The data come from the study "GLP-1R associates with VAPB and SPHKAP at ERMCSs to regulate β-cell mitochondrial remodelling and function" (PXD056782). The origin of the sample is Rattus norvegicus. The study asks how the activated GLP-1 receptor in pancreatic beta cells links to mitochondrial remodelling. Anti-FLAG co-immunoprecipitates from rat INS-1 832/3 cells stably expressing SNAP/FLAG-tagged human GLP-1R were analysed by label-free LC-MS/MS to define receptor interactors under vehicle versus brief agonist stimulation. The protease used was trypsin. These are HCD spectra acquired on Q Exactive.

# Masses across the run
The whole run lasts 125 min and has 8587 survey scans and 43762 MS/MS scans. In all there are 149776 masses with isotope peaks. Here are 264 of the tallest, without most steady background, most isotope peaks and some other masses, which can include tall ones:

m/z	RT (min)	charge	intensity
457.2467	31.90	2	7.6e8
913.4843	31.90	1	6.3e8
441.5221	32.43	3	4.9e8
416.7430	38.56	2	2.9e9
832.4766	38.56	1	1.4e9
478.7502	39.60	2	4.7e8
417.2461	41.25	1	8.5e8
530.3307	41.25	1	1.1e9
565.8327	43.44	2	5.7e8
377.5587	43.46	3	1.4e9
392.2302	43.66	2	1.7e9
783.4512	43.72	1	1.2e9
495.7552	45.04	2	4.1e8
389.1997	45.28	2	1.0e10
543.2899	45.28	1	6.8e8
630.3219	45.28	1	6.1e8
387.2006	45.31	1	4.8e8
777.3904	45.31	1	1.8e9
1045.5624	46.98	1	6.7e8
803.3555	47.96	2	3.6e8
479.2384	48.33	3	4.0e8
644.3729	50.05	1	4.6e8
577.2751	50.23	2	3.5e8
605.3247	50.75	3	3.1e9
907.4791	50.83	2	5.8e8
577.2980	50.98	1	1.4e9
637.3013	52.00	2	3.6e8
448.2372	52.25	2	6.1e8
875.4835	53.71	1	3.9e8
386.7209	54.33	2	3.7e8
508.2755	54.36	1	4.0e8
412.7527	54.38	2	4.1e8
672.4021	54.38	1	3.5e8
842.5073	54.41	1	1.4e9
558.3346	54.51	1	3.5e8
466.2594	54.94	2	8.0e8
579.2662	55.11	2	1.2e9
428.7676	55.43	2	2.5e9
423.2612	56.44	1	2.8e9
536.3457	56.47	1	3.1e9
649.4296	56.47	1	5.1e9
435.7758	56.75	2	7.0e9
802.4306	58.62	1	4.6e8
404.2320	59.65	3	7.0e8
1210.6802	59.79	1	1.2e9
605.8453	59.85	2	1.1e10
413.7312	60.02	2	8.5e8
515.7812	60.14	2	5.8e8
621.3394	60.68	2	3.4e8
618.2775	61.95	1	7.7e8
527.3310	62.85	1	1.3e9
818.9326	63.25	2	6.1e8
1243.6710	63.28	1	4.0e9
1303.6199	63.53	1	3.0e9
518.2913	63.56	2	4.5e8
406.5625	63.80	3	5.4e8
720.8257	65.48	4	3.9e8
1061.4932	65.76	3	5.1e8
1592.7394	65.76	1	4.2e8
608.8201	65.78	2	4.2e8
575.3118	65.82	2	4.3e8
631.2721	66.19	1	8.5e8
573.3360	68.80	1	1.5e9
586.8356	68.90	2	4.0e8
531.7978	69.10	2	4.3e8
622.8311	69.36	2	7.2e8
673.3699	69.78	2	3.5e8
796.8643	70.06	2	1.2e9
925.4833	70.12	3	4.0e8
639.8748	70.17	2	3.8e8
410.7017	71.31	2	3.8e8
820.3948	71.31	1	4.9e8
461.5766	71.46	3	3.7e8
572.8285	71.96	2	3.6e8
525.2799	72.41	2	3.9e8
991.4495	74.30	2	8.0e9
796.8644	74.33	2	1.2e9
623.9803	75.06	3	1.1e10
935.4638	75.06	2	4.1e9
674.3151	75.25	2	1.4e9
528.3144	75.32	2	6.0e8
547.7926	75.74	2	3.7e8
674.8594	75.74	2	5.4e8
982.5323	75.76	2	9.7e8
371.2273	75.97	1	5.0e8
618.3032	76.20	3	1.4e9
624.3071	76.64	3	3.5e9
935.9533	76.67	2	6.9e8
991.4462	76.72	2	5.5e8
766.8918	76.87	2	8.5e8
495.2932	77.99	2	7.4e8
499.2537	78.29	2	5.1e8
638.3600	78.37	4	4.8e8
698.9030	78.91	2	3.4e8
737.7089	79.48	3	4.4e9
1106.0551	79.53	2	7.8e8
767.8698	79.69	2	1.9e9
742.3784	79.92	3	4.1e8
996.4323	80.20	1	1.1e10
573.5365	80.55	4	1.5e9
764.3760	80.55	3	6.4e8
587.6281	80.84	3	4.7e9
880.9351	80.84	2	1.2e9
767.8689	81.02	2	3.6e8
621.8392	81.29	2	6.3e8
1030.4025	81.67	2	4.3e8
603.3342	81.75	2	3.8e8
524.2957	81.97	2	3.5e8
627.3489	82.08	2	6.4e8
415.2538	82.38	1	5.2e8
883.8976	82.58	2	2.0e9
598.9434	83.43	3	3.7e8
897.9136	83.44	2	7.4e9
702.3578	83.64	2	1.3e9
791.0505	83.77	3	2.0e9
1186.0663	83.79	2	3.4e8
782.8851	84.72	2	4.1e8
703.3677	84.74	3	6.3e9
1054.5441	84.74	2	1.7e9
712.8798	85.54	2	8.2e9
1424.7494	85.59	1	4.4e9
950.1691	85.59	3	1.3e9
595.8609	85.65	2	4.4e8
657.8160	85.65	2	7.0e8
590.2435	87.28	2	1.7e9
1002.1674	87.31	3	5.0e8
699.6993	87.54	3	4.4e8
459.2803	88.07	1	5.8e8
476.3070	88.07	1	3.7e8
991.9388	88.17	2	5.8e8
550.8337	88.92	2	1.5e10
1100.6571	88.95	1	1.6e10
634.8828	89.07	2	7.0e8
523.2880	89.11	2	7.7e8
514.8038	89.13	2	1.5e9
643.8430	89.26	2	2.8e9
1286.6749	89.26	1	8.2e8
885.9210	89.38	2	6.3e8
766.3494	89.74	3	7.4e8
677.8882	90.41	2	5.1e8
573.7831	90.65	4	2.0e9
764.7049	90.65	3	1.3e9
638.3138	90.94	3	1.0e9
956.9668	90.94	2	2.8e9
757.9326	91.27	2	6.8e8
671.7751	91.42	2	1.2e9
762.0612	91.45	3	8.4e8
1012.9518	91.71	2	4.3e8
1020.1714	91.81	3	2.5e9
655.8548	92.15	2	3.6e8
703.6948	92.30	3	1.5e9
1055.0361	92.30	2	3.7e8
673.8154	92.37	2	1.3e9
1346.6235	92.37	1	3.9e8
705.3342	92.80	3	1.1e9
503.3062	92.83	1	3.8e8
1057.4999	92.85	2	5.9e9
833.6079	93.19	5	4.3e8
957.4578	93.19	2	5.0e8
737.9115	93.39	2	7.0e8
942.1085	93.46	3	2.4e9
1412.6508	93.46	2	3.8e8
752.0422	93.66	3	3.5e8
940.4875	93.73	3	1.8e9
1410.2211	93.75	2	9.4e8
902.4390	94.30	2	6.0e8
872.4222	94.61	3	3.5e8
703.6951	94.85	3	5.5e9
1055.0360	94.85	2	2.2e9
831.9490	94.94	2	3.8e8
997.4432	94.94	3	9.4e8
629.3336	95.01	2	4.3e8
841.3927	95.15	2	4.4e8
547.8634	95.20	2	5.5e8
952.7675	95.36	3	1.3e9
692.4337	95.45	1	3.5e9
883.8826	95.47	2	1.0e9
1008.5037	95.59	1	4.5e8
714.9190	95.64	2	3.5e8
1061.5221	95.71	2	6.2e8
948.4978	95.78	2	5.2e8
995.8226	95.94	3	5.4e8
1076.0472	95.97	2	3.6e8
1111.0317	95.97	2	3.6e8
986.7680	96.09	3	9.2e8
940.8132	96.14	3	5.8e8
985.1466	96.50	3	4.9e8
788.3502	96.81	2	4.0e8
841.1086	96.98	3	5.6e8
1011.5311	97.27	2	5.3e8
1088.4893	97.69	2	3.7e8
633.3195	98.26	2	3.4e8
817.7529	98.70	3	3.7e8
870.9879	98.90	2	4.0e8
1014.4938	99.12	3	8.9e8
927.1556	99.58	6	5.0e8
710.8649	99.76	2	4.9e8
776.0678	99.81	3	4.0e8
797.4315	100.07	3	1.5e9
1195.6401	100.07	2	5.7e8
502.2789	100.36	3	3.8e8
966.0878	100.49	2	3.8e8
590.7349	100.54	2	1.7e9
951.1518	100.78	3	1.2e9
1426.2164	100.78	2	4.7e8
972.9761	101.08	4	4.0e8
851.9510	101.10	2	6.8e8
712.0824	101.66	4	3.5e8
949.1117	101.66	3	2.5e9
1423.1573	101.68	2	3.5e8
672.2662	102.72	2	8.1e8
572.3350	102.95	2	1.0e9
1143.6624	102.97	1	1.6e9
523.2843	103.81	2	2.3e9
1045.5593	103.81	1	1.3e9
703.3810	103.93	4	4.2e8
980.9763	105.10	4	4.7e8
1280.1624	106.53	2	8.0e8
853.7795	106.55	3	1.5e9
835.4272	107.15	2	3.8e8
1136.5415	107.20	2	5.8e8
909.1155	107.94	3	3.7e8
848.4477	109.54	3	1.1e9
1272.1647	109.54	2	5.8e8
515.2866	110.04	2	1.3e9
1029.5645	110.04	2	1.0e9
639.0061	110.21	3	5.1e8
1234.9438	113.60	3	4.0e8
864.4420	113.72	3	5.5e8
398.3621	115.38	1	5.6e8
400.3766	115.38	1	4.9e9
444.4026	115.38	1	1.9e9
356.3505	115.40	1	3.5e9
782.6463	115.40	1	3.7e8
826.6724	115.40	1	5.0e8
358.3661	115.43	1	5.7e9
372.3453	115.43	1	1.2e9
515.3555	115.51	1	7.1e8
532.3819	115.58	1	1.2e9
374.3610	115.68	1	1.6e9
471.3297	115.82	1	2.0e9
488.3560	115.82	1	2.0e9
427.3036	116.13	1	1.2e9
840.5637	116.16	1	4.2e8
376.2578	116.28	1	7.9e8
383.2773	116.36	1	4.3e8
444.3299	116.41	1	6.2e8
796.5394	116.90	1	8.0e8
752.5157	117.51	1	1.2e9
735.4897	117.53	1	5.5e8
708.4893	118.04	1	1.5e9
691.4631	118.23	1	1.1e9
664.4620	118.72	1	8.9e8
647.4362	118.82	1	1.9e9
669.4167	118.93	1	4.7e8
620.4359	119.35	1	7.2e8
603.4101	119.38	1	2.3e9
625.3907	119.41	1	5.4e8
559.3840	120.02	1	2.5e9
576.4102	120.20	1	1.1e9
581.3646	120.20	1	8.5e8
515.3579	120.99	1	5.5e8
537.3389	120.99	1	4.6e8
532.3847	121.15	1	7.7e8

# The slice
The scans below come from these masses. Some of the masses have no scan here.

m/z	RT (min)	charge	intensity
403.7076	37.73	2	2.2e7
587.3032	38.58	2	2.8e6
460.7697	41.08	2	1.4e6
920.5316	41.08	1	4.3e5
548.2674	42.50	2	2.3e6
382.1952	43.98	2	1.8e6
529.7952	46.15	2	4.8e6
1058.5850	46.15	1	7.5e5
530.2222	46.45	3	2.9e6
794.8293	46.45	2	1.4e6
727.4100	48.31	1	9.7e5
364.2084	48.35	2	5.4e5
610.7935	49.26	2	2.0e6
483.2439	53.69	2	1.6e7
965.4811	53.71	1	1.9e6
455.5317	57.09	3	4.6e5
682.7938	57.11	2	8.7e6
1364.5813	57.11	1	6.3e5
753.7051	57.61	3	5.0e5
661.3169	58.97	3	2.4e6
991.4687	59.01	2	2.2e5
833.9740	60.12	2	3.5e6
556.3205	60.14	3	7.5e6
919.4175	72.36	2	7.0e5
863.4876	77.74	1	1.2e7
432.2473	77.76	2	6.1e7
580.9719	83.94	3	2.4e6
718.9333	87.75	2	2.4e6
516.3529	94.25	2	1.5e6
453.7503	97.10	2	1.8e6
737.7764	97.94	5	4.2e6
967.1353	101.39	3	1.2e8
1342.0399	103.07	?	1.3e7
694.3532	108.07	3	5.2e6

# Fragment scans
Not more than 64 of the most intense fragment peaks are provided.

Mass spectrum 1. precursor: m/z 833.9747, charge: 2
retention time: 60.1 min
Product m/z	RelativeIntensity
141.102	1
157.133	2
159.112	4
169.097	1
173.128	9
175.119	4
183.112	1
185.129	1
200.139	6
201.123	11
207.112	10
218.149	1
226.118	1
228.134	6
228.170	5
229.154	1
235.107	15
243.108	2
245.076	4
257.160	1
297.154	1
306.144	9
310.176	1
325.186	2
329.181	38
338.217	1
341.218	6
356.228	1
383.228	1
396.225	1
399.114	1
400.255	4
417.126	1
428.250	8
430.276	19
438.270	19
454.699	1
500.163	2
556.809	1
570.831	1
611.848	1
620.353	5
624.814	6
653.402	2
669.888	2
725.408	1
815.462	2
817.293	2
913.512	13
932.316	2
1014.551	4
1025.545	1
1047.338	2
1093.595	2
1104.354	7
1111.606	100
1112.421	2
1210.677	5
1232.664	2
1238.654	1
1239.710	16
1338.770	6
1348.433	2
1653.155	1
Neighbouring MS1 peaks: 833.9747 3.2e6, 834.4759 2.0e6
Annotated peaks: 175.119 is y1, 430.276 is y4, 913.512 is y9, 1014.551 is y10, 1111.606 is y11, 1239.710 is y12, 620.353 is y12(2+), 1338.770 is y13, 669.888 is y13(2+), 201.123 is b2, 329.181 is b3, 428.250 is b4, 653.402 is b6, 257.160 is y2-NH3, 356.228 is y3-NH3, 1093.595 is y11-H2O, 611.848 is y12-NH3(2+), 725.408 is y14-NH3(2+), 183.112 is b2-H2O, 173.128 is a2, 400.255 is a4, 141.102 is int PA-CO, 157.133 is int AL-CO, 169.097 is int PA, 185.129 is int AL, 200.139 is int QV-CO, 228.134 is int QV, 228.170 is int VK, 341.218 is int LQV, 383.228 is int TPAL
Top hit: SLQVKPTPALSDGVVR
ID confidence: 0.99

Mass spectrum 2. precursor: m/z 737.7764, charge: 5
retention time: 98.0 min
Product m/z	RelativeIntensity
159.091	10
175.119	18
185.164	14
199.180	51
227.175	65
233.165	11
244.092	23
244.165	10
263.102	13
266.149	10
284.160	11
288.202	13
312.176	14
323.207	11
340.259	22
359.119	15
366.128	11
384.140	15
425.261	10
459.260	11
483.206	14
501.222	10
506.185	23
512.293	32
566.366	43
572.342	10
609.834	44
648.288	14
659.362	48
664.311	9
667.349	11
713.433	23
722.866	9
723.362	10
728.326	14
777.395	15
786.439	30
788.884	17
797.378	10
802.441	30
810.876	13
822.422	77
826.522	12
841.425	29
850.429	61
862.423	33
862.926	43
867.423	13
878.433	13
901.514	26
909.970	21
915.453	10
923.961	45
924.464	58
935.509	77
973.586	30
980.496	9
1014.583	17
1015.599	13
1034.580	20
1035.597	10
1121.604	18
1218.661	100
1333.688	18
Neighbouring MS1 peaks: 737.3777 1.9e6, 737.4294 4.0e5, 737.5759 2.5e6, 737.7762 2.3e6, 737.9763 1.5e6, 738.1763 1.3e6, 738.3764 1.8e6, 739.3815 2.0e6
Annotated peaks: 175.119 is y1, 312.176 is y2, 425.261 is y3, 512.293 is y4, 659.362 is y5, 822.422 is y6, 935.509 is y7, 1034.580 is y8, 1121.604 is y9, 1218.661 is y10, 609.834 is y10(2+), 1333.688 is y11, 667.349 is y11(2+), 788.884 is y13(2+), 862.423 is y14(2+), 227.175 is b2, 340.259 is b3, 850.429 is b15(2+), 923.961 is b16(2+), 722.866 is y12-NH3(2+), 777.395 is b14-H2O(2+), 841.425 is b15-H2O(2+), 915.453 is b16-NH3(2+), 199.180 is a2, 244.092 is int DQ, 263.102 is int FD, 266.149 is int PSV-H2O, 284.160 is int PSV, 359.119 is int DQD, 506.185 is int FDQD, 159.091 is W immonium, 723.362 is y12-NH3(2+) iso1, 862.926 is y14(2+) iso1, 924.464 is b16(2+) iso1
Top hit: ILIVDWDVHHGQGTQFIFDQDPSVLYFSIHR picked at isotope +2
ID confidence: 0.99

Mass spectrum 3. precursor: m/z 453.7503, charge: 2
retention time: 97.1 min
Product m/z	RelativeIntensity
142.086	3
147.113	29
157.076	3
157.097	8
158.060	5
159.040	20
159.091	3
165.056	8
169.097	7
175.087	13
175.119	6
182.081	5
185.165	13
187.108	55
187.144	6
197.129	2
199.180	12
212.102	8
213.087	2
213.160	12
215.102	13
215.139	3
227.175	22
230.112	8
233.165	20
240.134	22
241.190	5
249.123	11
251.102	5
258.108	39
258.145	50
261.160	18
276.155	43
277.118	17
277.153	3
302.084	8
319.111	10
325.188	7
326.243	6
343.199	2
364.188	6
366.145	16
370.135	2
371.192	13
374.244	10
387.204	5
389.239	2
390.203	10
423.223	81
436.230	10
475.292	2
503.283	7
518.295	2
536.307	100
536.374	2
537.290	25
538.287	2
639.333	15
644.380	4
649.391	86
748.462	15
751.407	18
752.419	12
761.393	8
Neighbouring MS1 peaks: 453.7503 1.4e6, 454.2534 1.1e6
Annotated peaks: 147.113 is y1, 276.155 is y2, 423.223 is y3, 536.307 is y4, 649.391 is y5, 748.462 is y6, 159.040 is b1, 258.108 is b2, 371.192 is b3, 258.145 is y2-H2O, 518.295 is y4-H2O, 230.112 is a2, 343.199 is a3, 185.165 is int VI-CO, 199.180 is int IL-CO, 213.160 is int VI, 227.175 is int IL, 233.165 is int LF-CO, 249.123 is int FE-CO, 261.160 is int LF, 277.118 is int FE, 326.243 is int VIL, 374.244 is int ILF, 390.203 is int LFE, 503.283 is int ILFE
Top hit: [+43.0058]-DVILFEK
ID confidence: 0.90

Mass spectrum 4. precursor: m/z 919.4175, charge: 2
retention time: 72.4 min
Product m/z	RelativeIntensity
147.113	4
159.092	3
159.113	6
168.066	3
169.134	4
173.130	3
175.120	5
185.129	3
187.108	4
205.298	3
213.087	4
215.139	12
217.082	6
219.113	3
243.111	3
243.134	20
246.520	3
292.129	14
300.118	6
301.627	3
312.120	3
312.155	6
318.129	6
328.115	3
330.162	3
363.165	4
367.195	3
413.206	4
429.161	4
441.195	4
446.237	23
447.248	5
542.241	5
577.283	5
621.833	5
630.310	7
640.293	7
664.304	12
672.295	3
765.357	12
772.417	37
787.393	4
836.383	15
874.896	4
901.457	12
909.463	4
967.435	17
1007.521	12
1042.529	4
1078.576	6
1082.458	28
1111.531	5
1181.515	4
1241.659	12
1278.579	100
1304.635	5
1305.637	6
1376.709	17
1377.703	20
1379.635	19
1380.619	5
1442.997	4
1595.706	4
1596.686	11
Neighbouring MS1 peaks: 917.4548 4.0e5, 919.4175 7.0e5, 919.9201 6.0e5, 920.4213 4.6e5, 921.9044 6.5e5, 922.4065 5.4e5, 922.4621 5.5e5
Annotated peaks: 175.120 is y1, 446.237 is y4, 577.283 is y5, 664.304 is y6, 765.357 is y7, 836.383 is y8, 967.435 is y9, 1082.458 is y10, 1181.515 is y11, 1278.579 is y12, 1379.635 is y13, 1595.706 is y15, 243.134 is b2, 330.162 is b3, 312.155 is b3-H2O, 441.195 is b4-H2O, 542.241 is b5-H2O, 215.139 is a2, 217.082 is int ES, 300.118 is int SET-H2O, 318.129 is int SET, 413.206 is int TPVD
Top hit: IESETPVDMATSMPSSR
ID confidence: 0.99

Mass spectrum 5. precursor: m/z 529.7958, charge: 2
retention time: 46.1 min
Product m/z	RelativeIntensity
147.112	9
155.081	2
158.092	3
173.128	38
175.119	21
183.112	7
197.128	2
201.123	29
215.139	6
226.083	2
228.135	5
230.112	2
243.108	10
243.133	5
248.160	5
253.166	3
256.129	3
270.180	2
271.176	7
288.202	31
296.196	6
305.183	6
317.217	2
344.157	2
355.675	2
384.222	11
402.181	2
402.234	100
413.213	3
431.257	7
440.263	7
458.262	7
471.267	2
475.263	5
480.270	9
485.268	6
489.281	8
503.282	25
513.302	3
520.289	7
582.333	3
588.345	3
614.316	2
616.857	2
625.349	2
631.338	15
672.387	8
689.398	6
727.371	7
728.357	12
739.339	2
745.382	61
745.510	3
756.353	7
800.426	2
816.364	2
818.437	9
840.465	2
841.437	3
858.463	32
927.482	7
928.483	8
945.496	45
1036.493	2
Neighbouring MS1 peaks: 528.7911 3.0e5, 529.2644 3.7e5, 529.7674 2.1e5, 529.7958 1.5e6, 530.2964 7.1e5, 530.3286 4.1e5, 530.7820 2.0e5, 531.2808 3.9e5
Annotated peaks: 147.112 is y1, 248.160 is y2, 305.183 is y3, 402.234 is y4, 503.282 is y5, 631.338 is y6, 745.382 is y7, 858.463 is y8, 945.496 is y9, 201.123 is b2, 384.222 is y4-H2O, 485.268 is y5-H2O, 614.316 is y6-NH3, 727.371 is y7-H2O, 728.357 is y7-NH3, 841.437 is y8-NH3, 927.482 is y9-H2O, 183.112 is b2-H2O, 296.196 is b3-H2O, 173.128 is a2, 155.081 is int PG, 228.135 is int IN, 230.112 is int QT, 243.108 is int NQ, 256.129 is int TPG, 344.157 is int NQT, 928.483 is y9-H2O iso1
Top hit: ISINQTPGTK
ID confidence: 0.99

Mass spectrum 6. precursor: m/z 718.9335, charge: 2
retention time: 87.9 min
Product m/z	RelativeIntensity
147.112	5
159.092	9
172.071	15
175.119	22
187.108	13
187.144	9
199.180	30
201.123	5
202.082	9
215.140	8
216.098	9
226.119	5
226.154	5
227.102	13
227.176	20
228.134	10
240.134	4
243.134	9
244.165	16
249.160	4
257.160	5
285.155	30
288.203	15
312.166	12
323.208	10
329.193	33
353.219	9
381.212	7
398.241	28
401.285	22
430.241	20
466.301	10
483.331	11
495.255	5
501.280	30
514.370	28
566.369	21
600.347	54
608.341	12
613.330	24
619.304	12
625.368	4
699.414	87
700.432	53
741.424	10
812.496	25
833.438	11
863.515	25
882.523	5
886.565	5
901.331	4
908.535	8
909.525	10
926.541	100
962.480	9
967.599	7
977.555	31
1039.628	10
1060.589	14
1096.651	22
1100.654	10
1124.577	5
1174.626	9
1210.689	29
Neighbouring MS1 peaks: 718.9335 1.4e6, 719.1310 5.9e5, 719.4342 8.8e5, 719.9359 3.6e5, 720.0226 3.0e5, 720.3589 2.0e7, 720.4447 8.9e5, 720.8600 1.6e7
Annotated peaks: 175.119 is y1, 329.193 is y3, 430.241 is y4, 501.280 is y5, 600.347 is y6, 699.414 is y7, 812.496 is y8, 926.541 is y9, 1039.628 is y10, 1096.651 is y11, 1210.689 is y12, 227.176 is b2, 398.241 is b4, 625.368 is b6, 312.166 is y3-NH3, 908.535 is y9-H2O, 909.525 is y9-NH3, 323.208 is b3-H2O, 381.212 is b4-NH3, 608.341 is b6-NH3, 199.180 is a2, 172.071 is int NG, 228.134 is int LN, 285.155 is int LNG
Top hit: LLNGINIVVATPGR
ID confidence: 0.99

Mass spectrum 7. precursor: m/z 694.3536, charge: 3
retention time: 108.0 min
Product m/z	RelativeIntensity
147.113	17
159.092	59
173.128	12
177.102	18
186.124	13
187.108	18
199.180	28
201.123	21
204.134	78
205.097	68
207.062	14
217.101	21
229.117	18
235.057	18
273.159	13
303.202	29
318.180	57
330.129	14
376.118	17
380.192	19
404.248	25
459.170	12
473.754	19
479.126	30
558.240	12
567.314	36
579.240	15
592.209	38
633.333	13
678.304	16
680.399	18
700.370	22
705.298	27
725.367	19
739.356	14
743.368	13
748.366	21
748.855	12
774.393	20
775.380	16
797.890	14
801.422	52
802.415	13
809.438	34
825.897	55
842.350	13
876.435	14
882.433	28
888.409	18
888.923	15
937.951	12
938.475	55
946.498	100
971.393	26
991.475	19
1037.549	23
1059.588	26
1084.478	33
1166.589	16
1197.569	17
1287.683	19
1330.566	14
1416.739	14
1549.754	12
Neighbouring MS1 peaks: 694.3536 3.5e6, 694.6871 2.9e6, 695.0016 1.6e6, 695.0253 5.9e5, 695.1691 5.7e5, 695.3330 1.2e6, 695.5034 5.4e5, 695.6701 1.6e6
Annotated peaks: 147.113 is y1, 204.134 is y2, 303.202 is y3, 404.248 is y4, 567.314 is y5, 680.399 is y6, 809.438 is y7, 946.498 is y8, 473.754 is y8(2+), 1059.588 is y9, 1287.683 is y11, 1416.739 is y12, 774.393 is y13(2+), 825.897 is y14(2+), 882.433 is y15(2+), 205.097 is b2, 318.180 is b3, 186.124 is y2-H2O, 187.108 is y2-NH3, 748.855 is b13-H2O(2+), 177.102 is a2, 173.128 is int TV-CO, 201.123 is int TV, 207.062 is int CM-CO, 217.101 is int IC, 229.117 is int DL, 235.057 is int CM, 376.118 is int MED, 380.192 is int IHE, 479.126 is int CMED
Top hit: FGIICMEDLIHEIYTVGK
ID confidence: 0.99

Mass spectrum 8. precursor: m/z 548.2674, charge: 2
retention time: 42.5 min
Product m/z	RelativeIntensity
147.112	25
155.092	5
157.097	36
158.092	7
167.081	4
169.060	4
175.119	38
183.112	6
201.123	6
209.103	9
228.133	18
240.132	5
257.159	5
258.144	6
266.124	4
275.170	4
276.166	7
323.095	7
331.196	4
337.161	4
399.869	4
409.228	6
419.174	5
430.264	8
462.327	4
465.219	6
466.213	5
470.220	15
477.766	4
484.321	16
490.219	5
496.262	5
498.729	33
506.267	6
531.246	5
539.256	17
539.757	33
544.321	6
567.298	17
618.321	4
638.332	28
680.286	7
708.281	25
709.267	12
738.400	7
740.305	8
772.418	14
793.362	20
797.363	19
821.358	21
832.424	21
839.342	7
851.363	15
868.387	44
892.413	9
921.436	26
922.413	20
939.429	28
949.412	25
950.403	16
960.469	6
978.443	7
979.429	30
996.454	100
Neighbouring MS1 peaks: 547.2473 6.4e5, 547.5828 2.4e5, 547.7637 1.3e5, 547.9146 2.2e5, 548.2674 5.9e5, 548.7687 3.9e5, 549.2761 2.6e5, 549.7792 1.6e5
Annotated peaks: 147.112 is y1, 275.170 is y2, 797.363 is y6, 868.387 is y7, 939.429 is y8, 470.220 is y8(2+), 996.454 is y9, 498.729 is y9(2+), 157.097 is b2, 228.133 is b3, 708.281 is b7, 821.358 is b8, 949.412 is b9, 257.159 is y2-H2O, 258.144 is y2-NH3, 851.363 is y7-NH3, 921.436 is y8-H2O, 922.413 is y8-NH3, 978.443 is y9-H2O, 979.429 is y9-NH3, 490.219 is y9-NH3(2+), 680.286 is a7, 793.362 is a8, 539.256 is prec-H2O(2+), 539.757 is prec-NH3(2+)
Top hit: VGAAEEELQK with a sodium ion in place of a proton (+21.982 Da); the site is not settled
ID confidence: 0.90

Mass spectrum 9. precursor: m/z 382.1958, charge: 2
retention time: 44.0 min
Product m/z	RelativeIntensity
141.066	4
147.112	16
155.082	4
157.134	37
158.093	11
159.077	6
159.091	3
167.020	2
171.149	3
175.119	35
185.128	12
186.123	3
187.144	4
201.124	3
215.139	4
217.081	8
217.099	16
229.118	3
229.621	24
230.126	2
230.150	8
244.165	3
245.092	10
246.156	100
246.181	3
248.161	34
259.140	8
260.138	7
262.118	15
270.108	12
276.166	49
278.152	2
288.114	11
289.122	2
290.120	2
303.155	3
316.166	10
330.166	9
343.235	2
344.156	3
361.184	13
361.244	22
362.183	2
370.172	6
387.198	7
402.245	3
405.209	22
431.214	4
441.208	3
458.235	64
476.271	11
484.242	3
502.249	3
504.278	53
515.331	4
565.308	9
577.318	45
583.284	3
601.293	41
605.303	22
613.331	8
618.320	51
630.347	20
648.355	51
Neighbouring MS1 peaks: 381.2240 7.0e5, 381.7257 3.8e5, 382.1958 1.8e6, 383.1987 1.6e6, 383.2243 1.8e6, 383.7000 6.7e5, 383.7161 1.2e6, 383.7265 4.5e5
Annotated peaks: 147.112 is y1, 248.161 is y2, 361.244 is y3, 476.271 is y4, 605.303 is y5, 303.155 is y5(2+), 159.077 is b2, 288.114 is b3, 230.150 is y2-H2O, 343.235 is y3-H2O, 230.126 is y4-NH3(2+), 141.066 is b2-H2O, 270.108 is b3-H2O
Top hit: GTEDITK
ID confidence: 0.95

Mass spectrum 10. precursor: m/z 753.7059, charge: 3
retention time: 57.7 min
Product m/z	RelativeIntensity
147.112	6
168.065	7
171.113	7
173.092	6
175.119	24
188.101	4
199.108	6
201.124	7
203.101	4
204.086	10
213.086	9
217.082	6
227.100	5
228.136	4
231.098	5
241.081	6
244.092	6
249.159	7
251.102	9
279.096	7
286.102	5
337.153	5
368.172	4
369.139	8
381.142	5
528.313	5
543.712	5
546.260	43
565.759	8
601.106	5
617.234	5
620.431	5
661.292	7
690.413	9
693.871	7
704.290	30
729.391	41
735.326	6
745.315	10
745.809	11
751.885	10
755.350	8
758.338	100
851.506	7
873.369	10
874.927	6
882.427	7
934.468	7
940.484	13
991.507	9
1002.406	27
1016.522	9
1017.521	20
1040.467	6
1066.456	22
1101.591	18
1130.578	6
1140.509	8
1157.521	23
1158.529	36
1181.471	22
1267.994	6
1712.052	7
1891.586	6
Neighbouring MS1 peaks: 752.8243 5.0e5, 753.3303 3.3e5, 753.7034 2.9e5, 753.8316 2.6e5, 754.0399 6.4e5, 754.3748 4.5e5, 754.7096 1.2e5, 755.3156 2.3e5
Annotated peaks: 175.119 is y1, 546.260 is y5, 661.292 is y6, 758.338 is y7, 873.369 is y8, 1002.406 is y9, 565.759 is y10(2+), 934.468 is y17(2+), 279.096 is b2, 1016.522 is b9, 693.871 is b12(2+), 882.427 is y16-NH3(2+), 251.102 is a2
Top hit: YDLSGRPLNIKEDPDGENAR
ID confidence: 0.99

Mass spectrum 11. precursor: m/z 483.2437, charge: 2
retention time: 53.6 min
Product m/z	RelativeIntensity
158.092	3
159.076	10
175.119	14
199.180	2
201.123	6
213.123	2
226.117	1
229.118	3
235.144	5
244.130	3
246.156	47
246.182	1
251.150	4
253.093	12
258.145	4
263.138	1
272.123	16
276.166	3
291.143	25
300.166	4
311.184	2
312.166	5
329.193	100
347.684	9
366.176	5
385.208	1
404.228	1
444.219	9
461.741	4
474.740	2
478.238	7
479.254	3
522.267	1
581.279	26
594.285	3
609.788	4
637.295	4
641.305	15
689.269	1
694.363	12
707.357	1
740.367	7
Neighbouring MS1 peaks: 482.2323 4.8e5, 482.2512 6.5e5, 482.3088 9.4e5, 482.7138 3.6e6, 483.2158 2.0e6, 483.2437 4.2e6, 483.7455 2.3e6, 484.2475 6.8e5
Annotated peaks: 175.119 is y1, 329.193 is y3, 444.219 is y4, 581.279 is y5, 291.143 is y5(2+), 694.363 is y6, 347.684 is y6(2+), 404.228 is y7(2+), 272.123 is b2, 385.208 is b3, 522.267 is b4, 637.295 is b5, 158.092 is y1-NH3, 311.184 is y3-H2O, 312.166 is y3-NH3, 244.130 is a2, 251.150 is int IH, 253.093 is int HD, 366.176 is int IHD
Top hit: [+43.0058]-DIIHDPGR
ID confidence: 0.85

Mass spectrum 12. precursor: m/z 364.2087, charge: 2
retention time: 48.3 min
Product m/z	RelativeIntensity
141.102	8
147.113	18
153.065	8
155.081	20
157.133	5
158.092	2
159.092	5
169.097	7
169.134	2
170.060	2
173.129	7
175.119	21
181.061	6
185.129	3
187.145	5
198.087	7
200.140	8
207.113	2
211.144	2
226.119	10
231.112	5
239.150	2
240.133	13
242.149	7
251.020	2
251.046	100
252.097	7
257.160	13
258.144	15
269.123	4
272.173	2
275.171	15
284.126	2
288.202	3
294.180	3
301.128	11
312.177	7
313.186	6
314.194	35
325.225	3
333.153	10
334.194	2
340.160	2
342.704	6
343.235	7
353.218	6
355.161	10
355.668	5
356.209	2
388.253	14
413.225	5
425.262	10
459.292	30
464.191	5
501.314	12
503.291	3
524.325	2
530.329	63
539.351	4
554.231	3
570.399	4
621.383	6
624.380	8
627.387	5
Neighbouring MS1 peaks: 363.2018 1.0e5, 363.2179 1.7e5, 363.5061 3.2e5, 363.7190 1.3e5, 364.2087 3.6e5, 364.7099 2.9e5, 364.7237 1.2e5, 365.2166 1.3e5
Annotated peaks: 147.113 is y1, 275.171 is y2, 388.253 is y3, 459.292 is y4, 530.329 is y5, 627.387 is y6, 314.194 is y6(2+), 198.087 is b2, 269.123 is b3, 340.160 is b4, 257.160 is y2-H2O, 258.144 is y2-NH3, 240.133 is int PAA, 313.186 is int AIQ, 353.218 is int PAAI
Top hit: [+43.0058]-GPAAIQK
ID confidence: 0.85

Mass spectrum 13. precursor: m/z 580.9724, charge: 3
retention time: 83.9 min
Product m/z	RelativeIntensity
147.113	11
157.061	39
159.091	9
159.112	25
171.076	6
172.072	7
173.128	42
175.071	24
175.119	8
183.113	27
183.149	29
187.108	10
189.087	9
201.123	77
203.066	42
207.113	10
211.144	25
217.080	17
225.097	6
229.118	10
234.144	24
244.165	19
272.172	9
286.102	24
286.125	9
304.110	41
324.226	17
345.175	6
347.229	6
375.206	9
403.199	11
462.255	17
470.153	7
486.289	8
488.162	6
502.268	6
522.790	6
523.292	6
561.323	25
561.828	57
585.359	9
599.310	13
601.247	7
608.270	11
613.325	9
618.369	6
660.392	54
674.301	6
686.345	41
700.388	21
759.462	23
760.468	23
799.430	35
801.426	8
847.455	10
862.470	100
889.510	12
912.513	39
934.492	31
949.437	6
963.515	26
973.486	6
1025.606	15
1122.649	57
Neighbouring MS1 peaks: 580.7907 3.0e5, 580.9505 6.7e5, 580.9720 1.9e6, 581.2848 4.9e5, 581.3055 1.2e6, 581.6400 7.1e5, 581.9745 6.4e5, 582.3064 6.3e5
Annotated peaks: 147.113 is y1, 234.144 is y2, 462.255 is y4, 599.310 is y5, 686.345 is y6, 799.430 is y7, 912.513 is y8, 1025.606 is y9, 1122.649 is y10, 561.828 is y10(2+), 618.369 is y11(2+), 203.066 is b2, 304.110 is b3, 345.175 is y3-H2O, 286.102 is b3-H2O, 488.162 is b5-H2O, 601.247 is b6-H2O, 175.071 is a2, 324.226 is int IPL
Top hit: SDTSDIPLLLSHVESK
ID confidence: 0.99

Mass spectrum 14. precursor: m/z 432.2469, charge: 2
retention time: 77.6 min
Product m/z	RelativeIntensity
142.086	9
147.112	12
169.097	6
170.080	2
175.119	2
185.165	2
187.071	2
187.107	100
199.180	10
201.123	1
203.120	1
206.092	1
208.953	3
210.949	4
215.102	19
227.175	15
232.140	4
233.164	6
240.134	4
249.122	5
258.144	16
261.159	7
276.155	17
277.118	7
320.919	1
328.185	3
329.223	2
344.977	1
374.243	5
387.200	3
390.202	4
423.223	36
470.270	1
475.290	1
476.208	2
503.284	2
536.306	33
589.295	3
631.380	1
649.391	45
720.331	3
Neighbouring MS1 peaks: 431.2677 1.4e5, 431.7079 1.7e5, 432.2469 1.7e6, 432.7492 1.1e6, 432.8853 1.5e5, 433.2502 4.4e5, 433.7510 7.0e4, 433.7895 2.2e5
Against scan 3, this peptide measures about 43.01 Da lighter. Shared peaks include scan 3's y1, y2, y3, y4 and y5. Moved by the same mass: that scan's b2 to 215.102, b3 to 328.185.
Annotated peaks: 147.112 is y1, 276.155 is y2, 423.223 is y3, 536.306 is y4, 649.391 is y5, 215.102 is b2, 328.185 is b3, 258.144 is y2-H2O, 631.380 is y5-H2O, 187.107 is a2, 199.180 is int IL-CO, 227.175 is int IL, 233.164 is int LF-CO, 249.122 is int FE-CO, 261.159 is int LF, 277.118 is int FE, 374.243 is int ILF, 390.202 is int LFE, 503.284 is int ILFE
Top hit: DVILFEK
ID confidence: 0.99

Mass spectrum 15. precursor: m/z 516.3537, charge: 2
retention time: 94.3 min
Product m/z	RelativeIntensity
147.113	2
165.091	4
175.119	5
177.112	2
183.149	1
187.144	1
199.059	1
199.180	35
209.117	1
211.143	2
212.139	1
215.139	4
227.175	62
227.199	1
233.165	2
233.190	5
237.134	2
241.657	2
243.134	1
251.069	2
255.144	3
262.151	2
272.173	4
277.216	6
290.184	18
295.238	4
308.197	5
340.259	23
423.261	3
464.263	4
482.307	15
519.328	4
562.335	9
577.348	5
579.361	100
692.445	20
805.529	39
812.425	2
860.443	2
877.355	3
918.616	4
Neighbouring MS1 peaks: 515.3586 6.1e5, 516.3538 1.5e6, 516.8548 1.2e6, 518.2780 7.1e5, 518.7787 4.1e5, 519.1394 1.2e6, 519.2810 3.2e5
Annotated peaks: 175.119 is y1, 272.173 is y2, 482.307 is y4, 241.657 is y4(2+), 579.361 is y5, 290.184 is y5(2+), 692.445 is y6, 805.529 is y7, 918.616 is y8, 227.175 is b2, 340.259 is b3, 255.144 is y2-NH3, 562.335 is y5-NH3, 199.180 is a2, 183.149 is int LP-CO, 211.143 is int LP, 308.197 is int LPP
Top hit: ILLLPPLPR
ID confidence: 0.99

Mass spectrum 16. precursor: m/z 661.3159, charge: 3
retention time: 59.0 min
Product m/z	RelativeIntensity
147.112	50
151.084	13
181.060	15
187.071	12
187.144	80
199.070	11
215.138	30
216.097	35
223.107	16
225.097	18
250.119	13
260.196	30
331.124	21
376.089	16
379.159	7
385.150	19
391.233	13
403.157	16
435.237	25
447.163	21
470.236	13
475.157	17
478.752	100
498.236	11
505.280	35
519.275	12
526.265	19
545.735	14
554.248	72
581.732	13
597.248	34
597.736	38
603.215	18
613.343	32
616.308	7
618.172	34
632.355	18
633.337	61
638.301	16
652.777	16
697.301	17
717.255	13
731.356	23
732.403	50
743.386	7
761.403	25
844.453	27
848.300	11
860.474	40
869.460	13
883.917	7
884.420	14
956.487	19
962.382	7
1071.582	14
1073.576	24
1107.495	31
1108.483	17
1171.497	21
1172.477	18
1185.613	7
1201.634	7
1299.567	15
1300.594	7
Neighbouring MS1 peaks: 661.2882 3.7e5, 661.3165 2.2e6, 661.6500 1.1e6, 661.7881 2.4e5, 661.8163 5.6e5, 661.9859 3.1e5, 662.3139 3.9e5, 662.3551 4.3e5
Annotated peaks: 147.112 is y1, 519.275 is y4, 632.355 is y5, 761.403 is y6, 860.474 is y7, 1073.576 is y9, 1201.634 is y10, 883.917 is y15(2+), 216.097 is b2, 331.124 is b3, 743.386 is y6-H2O, 199.070 is b2-NH3, 884.420 is y15(2+) iso1
Top hit: SQDAESYQNVVELKEDK
ID confidence: 0.99

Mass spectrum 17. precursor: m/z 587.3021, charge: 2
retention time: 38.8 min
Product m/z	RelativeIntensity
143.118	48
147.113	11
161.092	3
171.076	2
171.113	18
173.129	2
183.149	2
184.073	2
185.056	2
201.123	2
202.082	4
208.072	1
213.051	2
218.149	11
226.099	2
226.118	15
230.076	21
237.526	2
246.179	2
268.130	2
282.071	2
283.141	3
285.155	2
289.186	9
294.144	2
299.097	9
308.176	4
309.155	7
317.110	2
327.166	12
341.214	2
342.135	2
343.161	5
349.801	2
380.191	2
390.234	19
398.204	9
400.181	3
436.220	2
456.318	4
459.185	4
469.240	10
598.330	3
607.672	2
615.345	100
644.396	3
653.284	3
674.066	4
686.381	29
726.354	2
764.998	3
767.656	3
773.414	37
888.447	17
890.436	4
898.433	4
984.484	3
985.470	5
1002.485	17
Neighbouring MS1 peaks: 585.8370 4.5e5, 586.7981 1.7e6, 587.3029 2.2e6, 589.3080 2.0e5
Annotated peaks: 147.113 is y1, 218.149 is y2, 289.186 is y3, 390.234 is y4, 615.345 is y6, 308.176 is y6(2+), 686.381 is y7, 773.414 is y8, 888.447 is y9, 1002.485 is y10, 171.113 is b2, 285.155 is b3, 400.181 is b4, 201.123 is y2-NH3, 268.130 is b3-NH3, 143.118 is a2, 202.082 is int ND-CO, 226.118 is int PQ, 230.076 is int ND, 299.097 is int NDS-H2O, 309.155 is int PQT-H2O, 317.110 is int NDS, 327.166 is int PQT, 343.161 is int LND, 398.204 is int APQT, 469.240 is int PQTAA
Top hit: GLNDSAPQTAAK picked at isotope +1
ID confidence: 0.99

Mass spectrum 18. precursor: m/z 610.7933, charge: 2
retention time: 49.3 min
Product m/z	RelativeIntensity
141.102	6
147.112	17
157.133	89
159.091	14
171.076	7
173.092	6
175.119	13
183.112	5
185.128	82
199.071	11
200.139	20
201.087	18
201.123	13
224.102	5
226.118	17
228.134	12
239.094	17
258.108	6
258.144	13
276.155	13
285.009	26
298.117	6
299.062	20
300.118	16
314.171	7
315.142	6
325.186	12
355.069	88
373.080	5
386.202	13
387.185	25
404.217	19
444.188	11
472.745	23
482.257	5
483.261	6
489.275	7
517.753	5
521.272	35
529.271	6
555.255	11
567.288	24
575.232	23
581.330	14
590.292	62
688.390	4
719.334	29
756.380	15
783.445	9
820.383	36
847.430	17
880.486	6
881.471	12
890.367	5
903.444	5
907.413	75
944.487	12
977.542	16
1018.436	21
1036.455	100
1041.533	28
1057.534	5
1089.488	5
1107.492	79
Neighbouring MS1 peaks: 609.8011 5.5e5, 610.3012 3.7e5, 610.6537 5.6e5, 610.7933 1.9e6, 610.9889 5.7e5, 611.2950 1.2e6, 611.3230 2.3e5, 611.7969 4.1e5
Annotated peaks: 147.112 is y1, 276.155 is y2, 404.217 is y3, 590.292 is y4, 719.334 is y5, 820.383 is y6, 907.413 is y7, 1036.455 is y8, 1107.492 is y9, 185.128 is b2, 314.171 is b3, 258.144 is y2-H2O, 386.202 is y3-H2O, 387.185 is y3-NH3, 1018.436 is y8-H2O, 1089.488 is y9-H2O, 157.133 is a2, 173.092 is int AE-CO, 201.087 is int AE, 258.108 is int QE, 315.142 is int WQ, 444.188 is int EWQ, 159.091 is W immonium
Top hit: IAESTEWQEK
ID confidence: 0.99

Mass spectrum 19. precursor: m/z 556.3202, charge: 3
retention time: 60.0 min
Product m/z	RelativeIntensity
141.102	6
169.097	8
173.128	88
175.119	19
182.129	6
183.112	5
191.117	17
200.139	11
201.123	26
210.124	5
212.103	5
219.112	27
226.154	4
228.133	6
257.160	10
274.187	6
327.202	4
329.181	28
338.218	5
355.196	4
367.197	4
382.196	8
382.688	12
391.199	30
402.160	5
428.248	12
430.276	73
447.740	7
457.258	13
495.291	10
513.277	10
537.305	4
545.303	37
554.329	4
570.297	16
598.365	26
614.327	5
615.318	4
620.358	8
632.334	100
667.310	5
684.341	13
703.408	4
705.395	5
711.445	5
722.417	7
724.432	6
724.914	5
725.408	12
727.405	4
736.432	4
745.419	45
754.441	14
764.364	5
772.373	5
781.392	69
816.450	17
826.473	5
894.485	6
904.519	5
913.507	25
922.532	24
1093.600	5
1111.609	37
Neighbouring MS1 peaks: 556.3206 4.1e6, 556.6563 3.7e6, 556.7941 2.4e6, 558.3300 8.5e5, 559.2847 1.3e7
Same neutral mass as scan 1, in a different charge state and at about the same time. Shared peaks include that scan's b2, b3, b4, y1, y4, y9, y11 and y12(2+).
Annotated peaks: 175.119 is y1, 274.187 is y2, 430.276 is y4, 545.303 is y5, 632.334 is y6, 745.419 is y7, 816.450 is y8, 913.507 is y9, 457.258 is y9(2+), 1111.609 is y11, 620.358 is y12(2+), 201.123 is b2, 329.181 is b3, 428.248 is b4, 327.202 is b6(2+), 754.441 is b7, 922.532 is b9, 257.160 is y2-NH3, 614.327 is y6-H2O, 727.405 is y7-H2O, 1093.600 is y11-H2O, 724.914 is y14-H2O(2+), 725.408 is y14-NH3(2+), 183.112 is b2-H2O, 736.432 is b7-H2O, 904.519 is b9-H2O, 173.128 is a2, 141.102 is int PA-CO, 169.097 is int PA, 200.139 is int QV-CO, 226.154 is int KP, 228.133 is int QV, 367.197 is int PTPA
Top hit: SLQVKPTPALSDGVVR
ID confidence: 0.99

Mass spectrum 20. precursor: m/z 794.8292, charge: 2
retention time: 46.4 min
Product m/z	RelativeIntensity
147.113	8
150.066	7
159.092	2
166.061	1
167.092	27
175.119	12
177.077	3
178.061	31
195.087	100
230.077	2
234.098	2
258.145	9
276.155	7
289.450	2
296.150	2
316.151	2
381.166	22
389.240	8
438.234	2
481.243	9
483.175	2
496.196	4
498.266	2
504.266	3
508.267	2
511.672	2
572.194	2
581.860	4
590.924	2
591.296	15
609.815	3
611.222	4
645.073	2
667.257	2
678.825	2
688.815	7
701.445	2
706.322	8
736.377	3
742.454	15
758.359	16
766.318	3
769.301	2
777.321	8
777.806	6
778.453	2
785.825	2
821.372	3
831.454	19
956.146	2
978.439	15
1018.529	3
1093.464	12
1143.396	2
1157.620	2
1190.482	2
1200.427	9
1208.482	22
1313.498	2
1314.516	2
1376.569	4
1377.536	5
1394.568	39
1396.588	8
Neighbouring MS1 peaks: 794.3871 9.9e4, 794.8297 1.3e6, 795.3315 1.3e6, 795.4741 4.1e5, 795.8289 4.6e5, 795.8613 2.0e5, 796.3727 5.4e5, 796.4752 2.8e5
Annotated peaks: 147.113 is y1, 276.155 is y2, 389.240 is y3, 504.266 is y4, 591.296 is y5, 706.322 is y6, 978.439 is y9, 1093.464 is y10, 1208.482 is y11, 1394.568 is y12, 766.318 is y13(2+), 195.087 is b2, 381.166 is b3, 496.196 is b4, 611.222 is b5, 1200.427 is b11, 1313.498 is b12, 258.145 is y2-H2O, 1190.482 is y11-H2O, 1376.569 is y12-H2O, 1377.536 is y12-NH3, 177.077 is b2-H2O, 167.092 is a2, 785.825 is prec-H2O(2+), 230.077 is int ND, 316.151 is int SDL, 159.092 is W immonium
Top hit: GHWDDGTNDSDLEK
ID confidence: 0.99

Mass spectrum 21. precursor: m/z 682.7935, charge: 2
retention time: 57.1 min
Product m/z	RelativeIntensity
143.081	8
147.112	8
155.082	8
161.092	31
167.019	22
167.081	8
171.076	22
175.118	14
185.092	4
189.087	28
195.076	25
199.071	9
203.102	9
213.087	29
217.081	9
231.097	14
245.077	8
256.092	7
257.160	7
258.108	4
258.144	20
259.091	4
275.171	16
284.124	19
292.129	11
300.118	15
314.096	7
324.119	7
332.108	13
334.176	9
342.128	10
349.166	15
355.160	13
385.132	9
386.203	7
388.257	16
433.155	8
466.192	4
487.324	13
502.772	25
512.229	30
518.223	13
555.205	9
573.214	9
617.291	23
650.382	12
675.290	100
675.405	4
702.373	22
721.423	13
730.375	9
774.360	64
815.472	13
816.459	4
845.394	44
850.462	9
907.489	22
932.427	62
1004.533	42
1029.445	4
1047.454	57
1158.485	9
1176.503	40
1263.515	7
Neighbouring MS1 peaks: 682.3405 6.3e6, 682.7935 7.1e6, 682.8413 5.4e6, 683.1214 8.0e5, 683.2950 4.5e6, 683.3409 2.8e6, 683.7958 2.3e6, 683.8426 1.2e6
Annotated peaks: 175.118 is y1, 349.166 is y3, 512.229 is y4, 675.290 is y5, 774.360 is y6, 845.394 is y7, 932.427 is y8, 1047.454 is y9, 1176.503 is y10, 1263.515 is y11, 189.087 is b2, 433.155 is b4, 1029.445 is y9-H2O, 1158.485 is y10-H2O, 171.076 is b2-H2O, 300.118 is b3-H2O, 573.214 is b6-H2O, 161.092 is a2, 199.071 is int SE-H2O, 217.081 is int SE, 245.077 is int ED, 258.144 is int SAV, 314.096 is int SED-H2O, 332.108 is int SED, 334.176 is int AVY
Top hit: TSEDSAVYYCAR
ID confidence: 0.99

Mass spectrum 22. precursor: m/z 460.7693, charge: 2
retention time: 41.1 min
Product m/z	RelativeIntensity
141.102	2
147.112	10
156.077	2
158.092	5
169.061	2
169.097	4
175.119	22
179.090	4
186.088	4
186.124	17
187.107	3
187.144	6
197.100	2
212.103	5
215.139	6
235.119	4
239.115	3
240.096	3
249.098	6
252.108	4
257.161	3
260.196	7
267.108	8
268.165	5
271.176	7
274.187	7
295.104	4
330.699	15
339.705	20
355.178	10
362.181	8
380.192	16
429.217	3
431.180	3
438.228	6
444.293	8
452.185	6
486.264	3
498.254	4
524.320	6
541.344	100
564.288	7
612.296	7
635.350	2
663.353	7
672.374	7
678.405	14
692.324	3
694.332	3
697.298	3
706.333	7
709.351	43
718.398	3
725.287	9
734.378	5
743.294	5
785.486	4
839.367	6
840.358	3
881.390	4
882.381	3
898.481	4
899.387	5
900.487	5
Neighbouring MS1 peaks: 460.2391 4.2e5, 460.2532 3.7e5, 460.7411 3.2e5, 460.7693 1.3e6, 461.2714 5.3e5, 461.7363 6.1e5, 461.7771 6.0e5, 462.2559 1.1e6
Annotated peaks: 175.119 is y1, 274.187 is y2, 444.293 is y4, 541.344 is y5, 271.176 is y5(2+), 678.405 is y6, 339.705 is y6(2+), 380.192 is b3, 158.092 is y1-NH3, 257.161 is y2-NH3, 524.320 is y5-NH3, 362.181 is b3-H2O, 215.139 is a2, 235.119 is int HP, 239.115 is int EH-CO, 249.098 is int EH-H2O, 267.108 is int EH, 268.165 is int PGI
Top hit: LEHPGIVR
ID confidence: 0.99

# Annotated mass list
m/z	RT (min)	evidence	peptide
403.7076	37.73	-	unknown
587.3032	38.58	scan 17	GLNDSAPQTAAK picked at isotope +1
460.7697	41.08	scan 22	LEHPGIVR
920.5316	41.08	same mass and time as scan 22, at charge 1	LEHPGIVR
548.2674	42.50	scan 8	VGAAEEELQK + a sodium ion in place of a proton (+21.982 Da) (site open)
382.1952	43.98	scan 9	GTEDITK
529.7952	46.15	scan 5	ISINQTPGTK
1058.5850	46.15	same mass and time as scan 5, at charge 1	ISINQTPGTK
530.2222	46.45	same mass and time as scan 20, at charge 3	GHWDDGTNDSDLEK
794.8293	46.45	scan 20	GHWDDGTNDSDLEK
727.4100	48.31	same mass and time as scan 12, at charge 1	[+43.0058]-GPAAIQK
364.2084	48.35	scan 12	[+43.0058]-GPAAIQK
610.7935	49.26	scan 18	IAESTEWQEK
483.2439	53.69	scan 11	[+43.0058]-DIIHDPGR
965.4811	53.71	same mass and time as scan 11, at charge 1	[+43.0058]-DIIHDPGR
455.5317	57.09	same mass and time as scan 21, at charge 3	TSEDSAVYYCAR
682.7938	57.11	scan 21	TSEDSAVYYCAR
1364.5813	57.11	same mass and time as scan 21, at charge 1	TSEDSAVYYCAR
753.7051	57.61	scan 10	YDLSGRPLNIKEDPDGENAR
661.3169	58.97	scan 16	SQDAESYQNVVELKEDK
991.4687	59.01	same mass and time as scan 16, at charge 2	SQDAESYQNVVELKEDK
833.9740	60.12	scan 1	SLQVKPTPALSDGVVR
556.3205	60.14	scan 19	SLQVKPTPALSDGVVR
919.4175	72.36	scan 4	IESETPVDMATSMPSSR
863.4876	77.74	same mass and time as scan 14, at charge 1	DVILFEK
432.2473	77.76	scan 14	DVILFEK
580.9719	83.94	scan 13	SDTSDIPLLLSHVESK
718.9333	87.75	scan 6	LLNGINIVVATPGR
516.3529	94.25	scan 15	ILLLPPLPR
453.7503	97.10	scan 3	[+43.0058]-DVILFEK
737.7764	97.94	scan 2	ILIVDWDVHHGQGTQFIFDQDPSVLYFSIHR picked at isotope +2
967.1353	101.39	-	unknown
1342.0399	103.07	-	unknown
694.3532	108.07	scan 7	FGIICMEDLIHEIYTVGK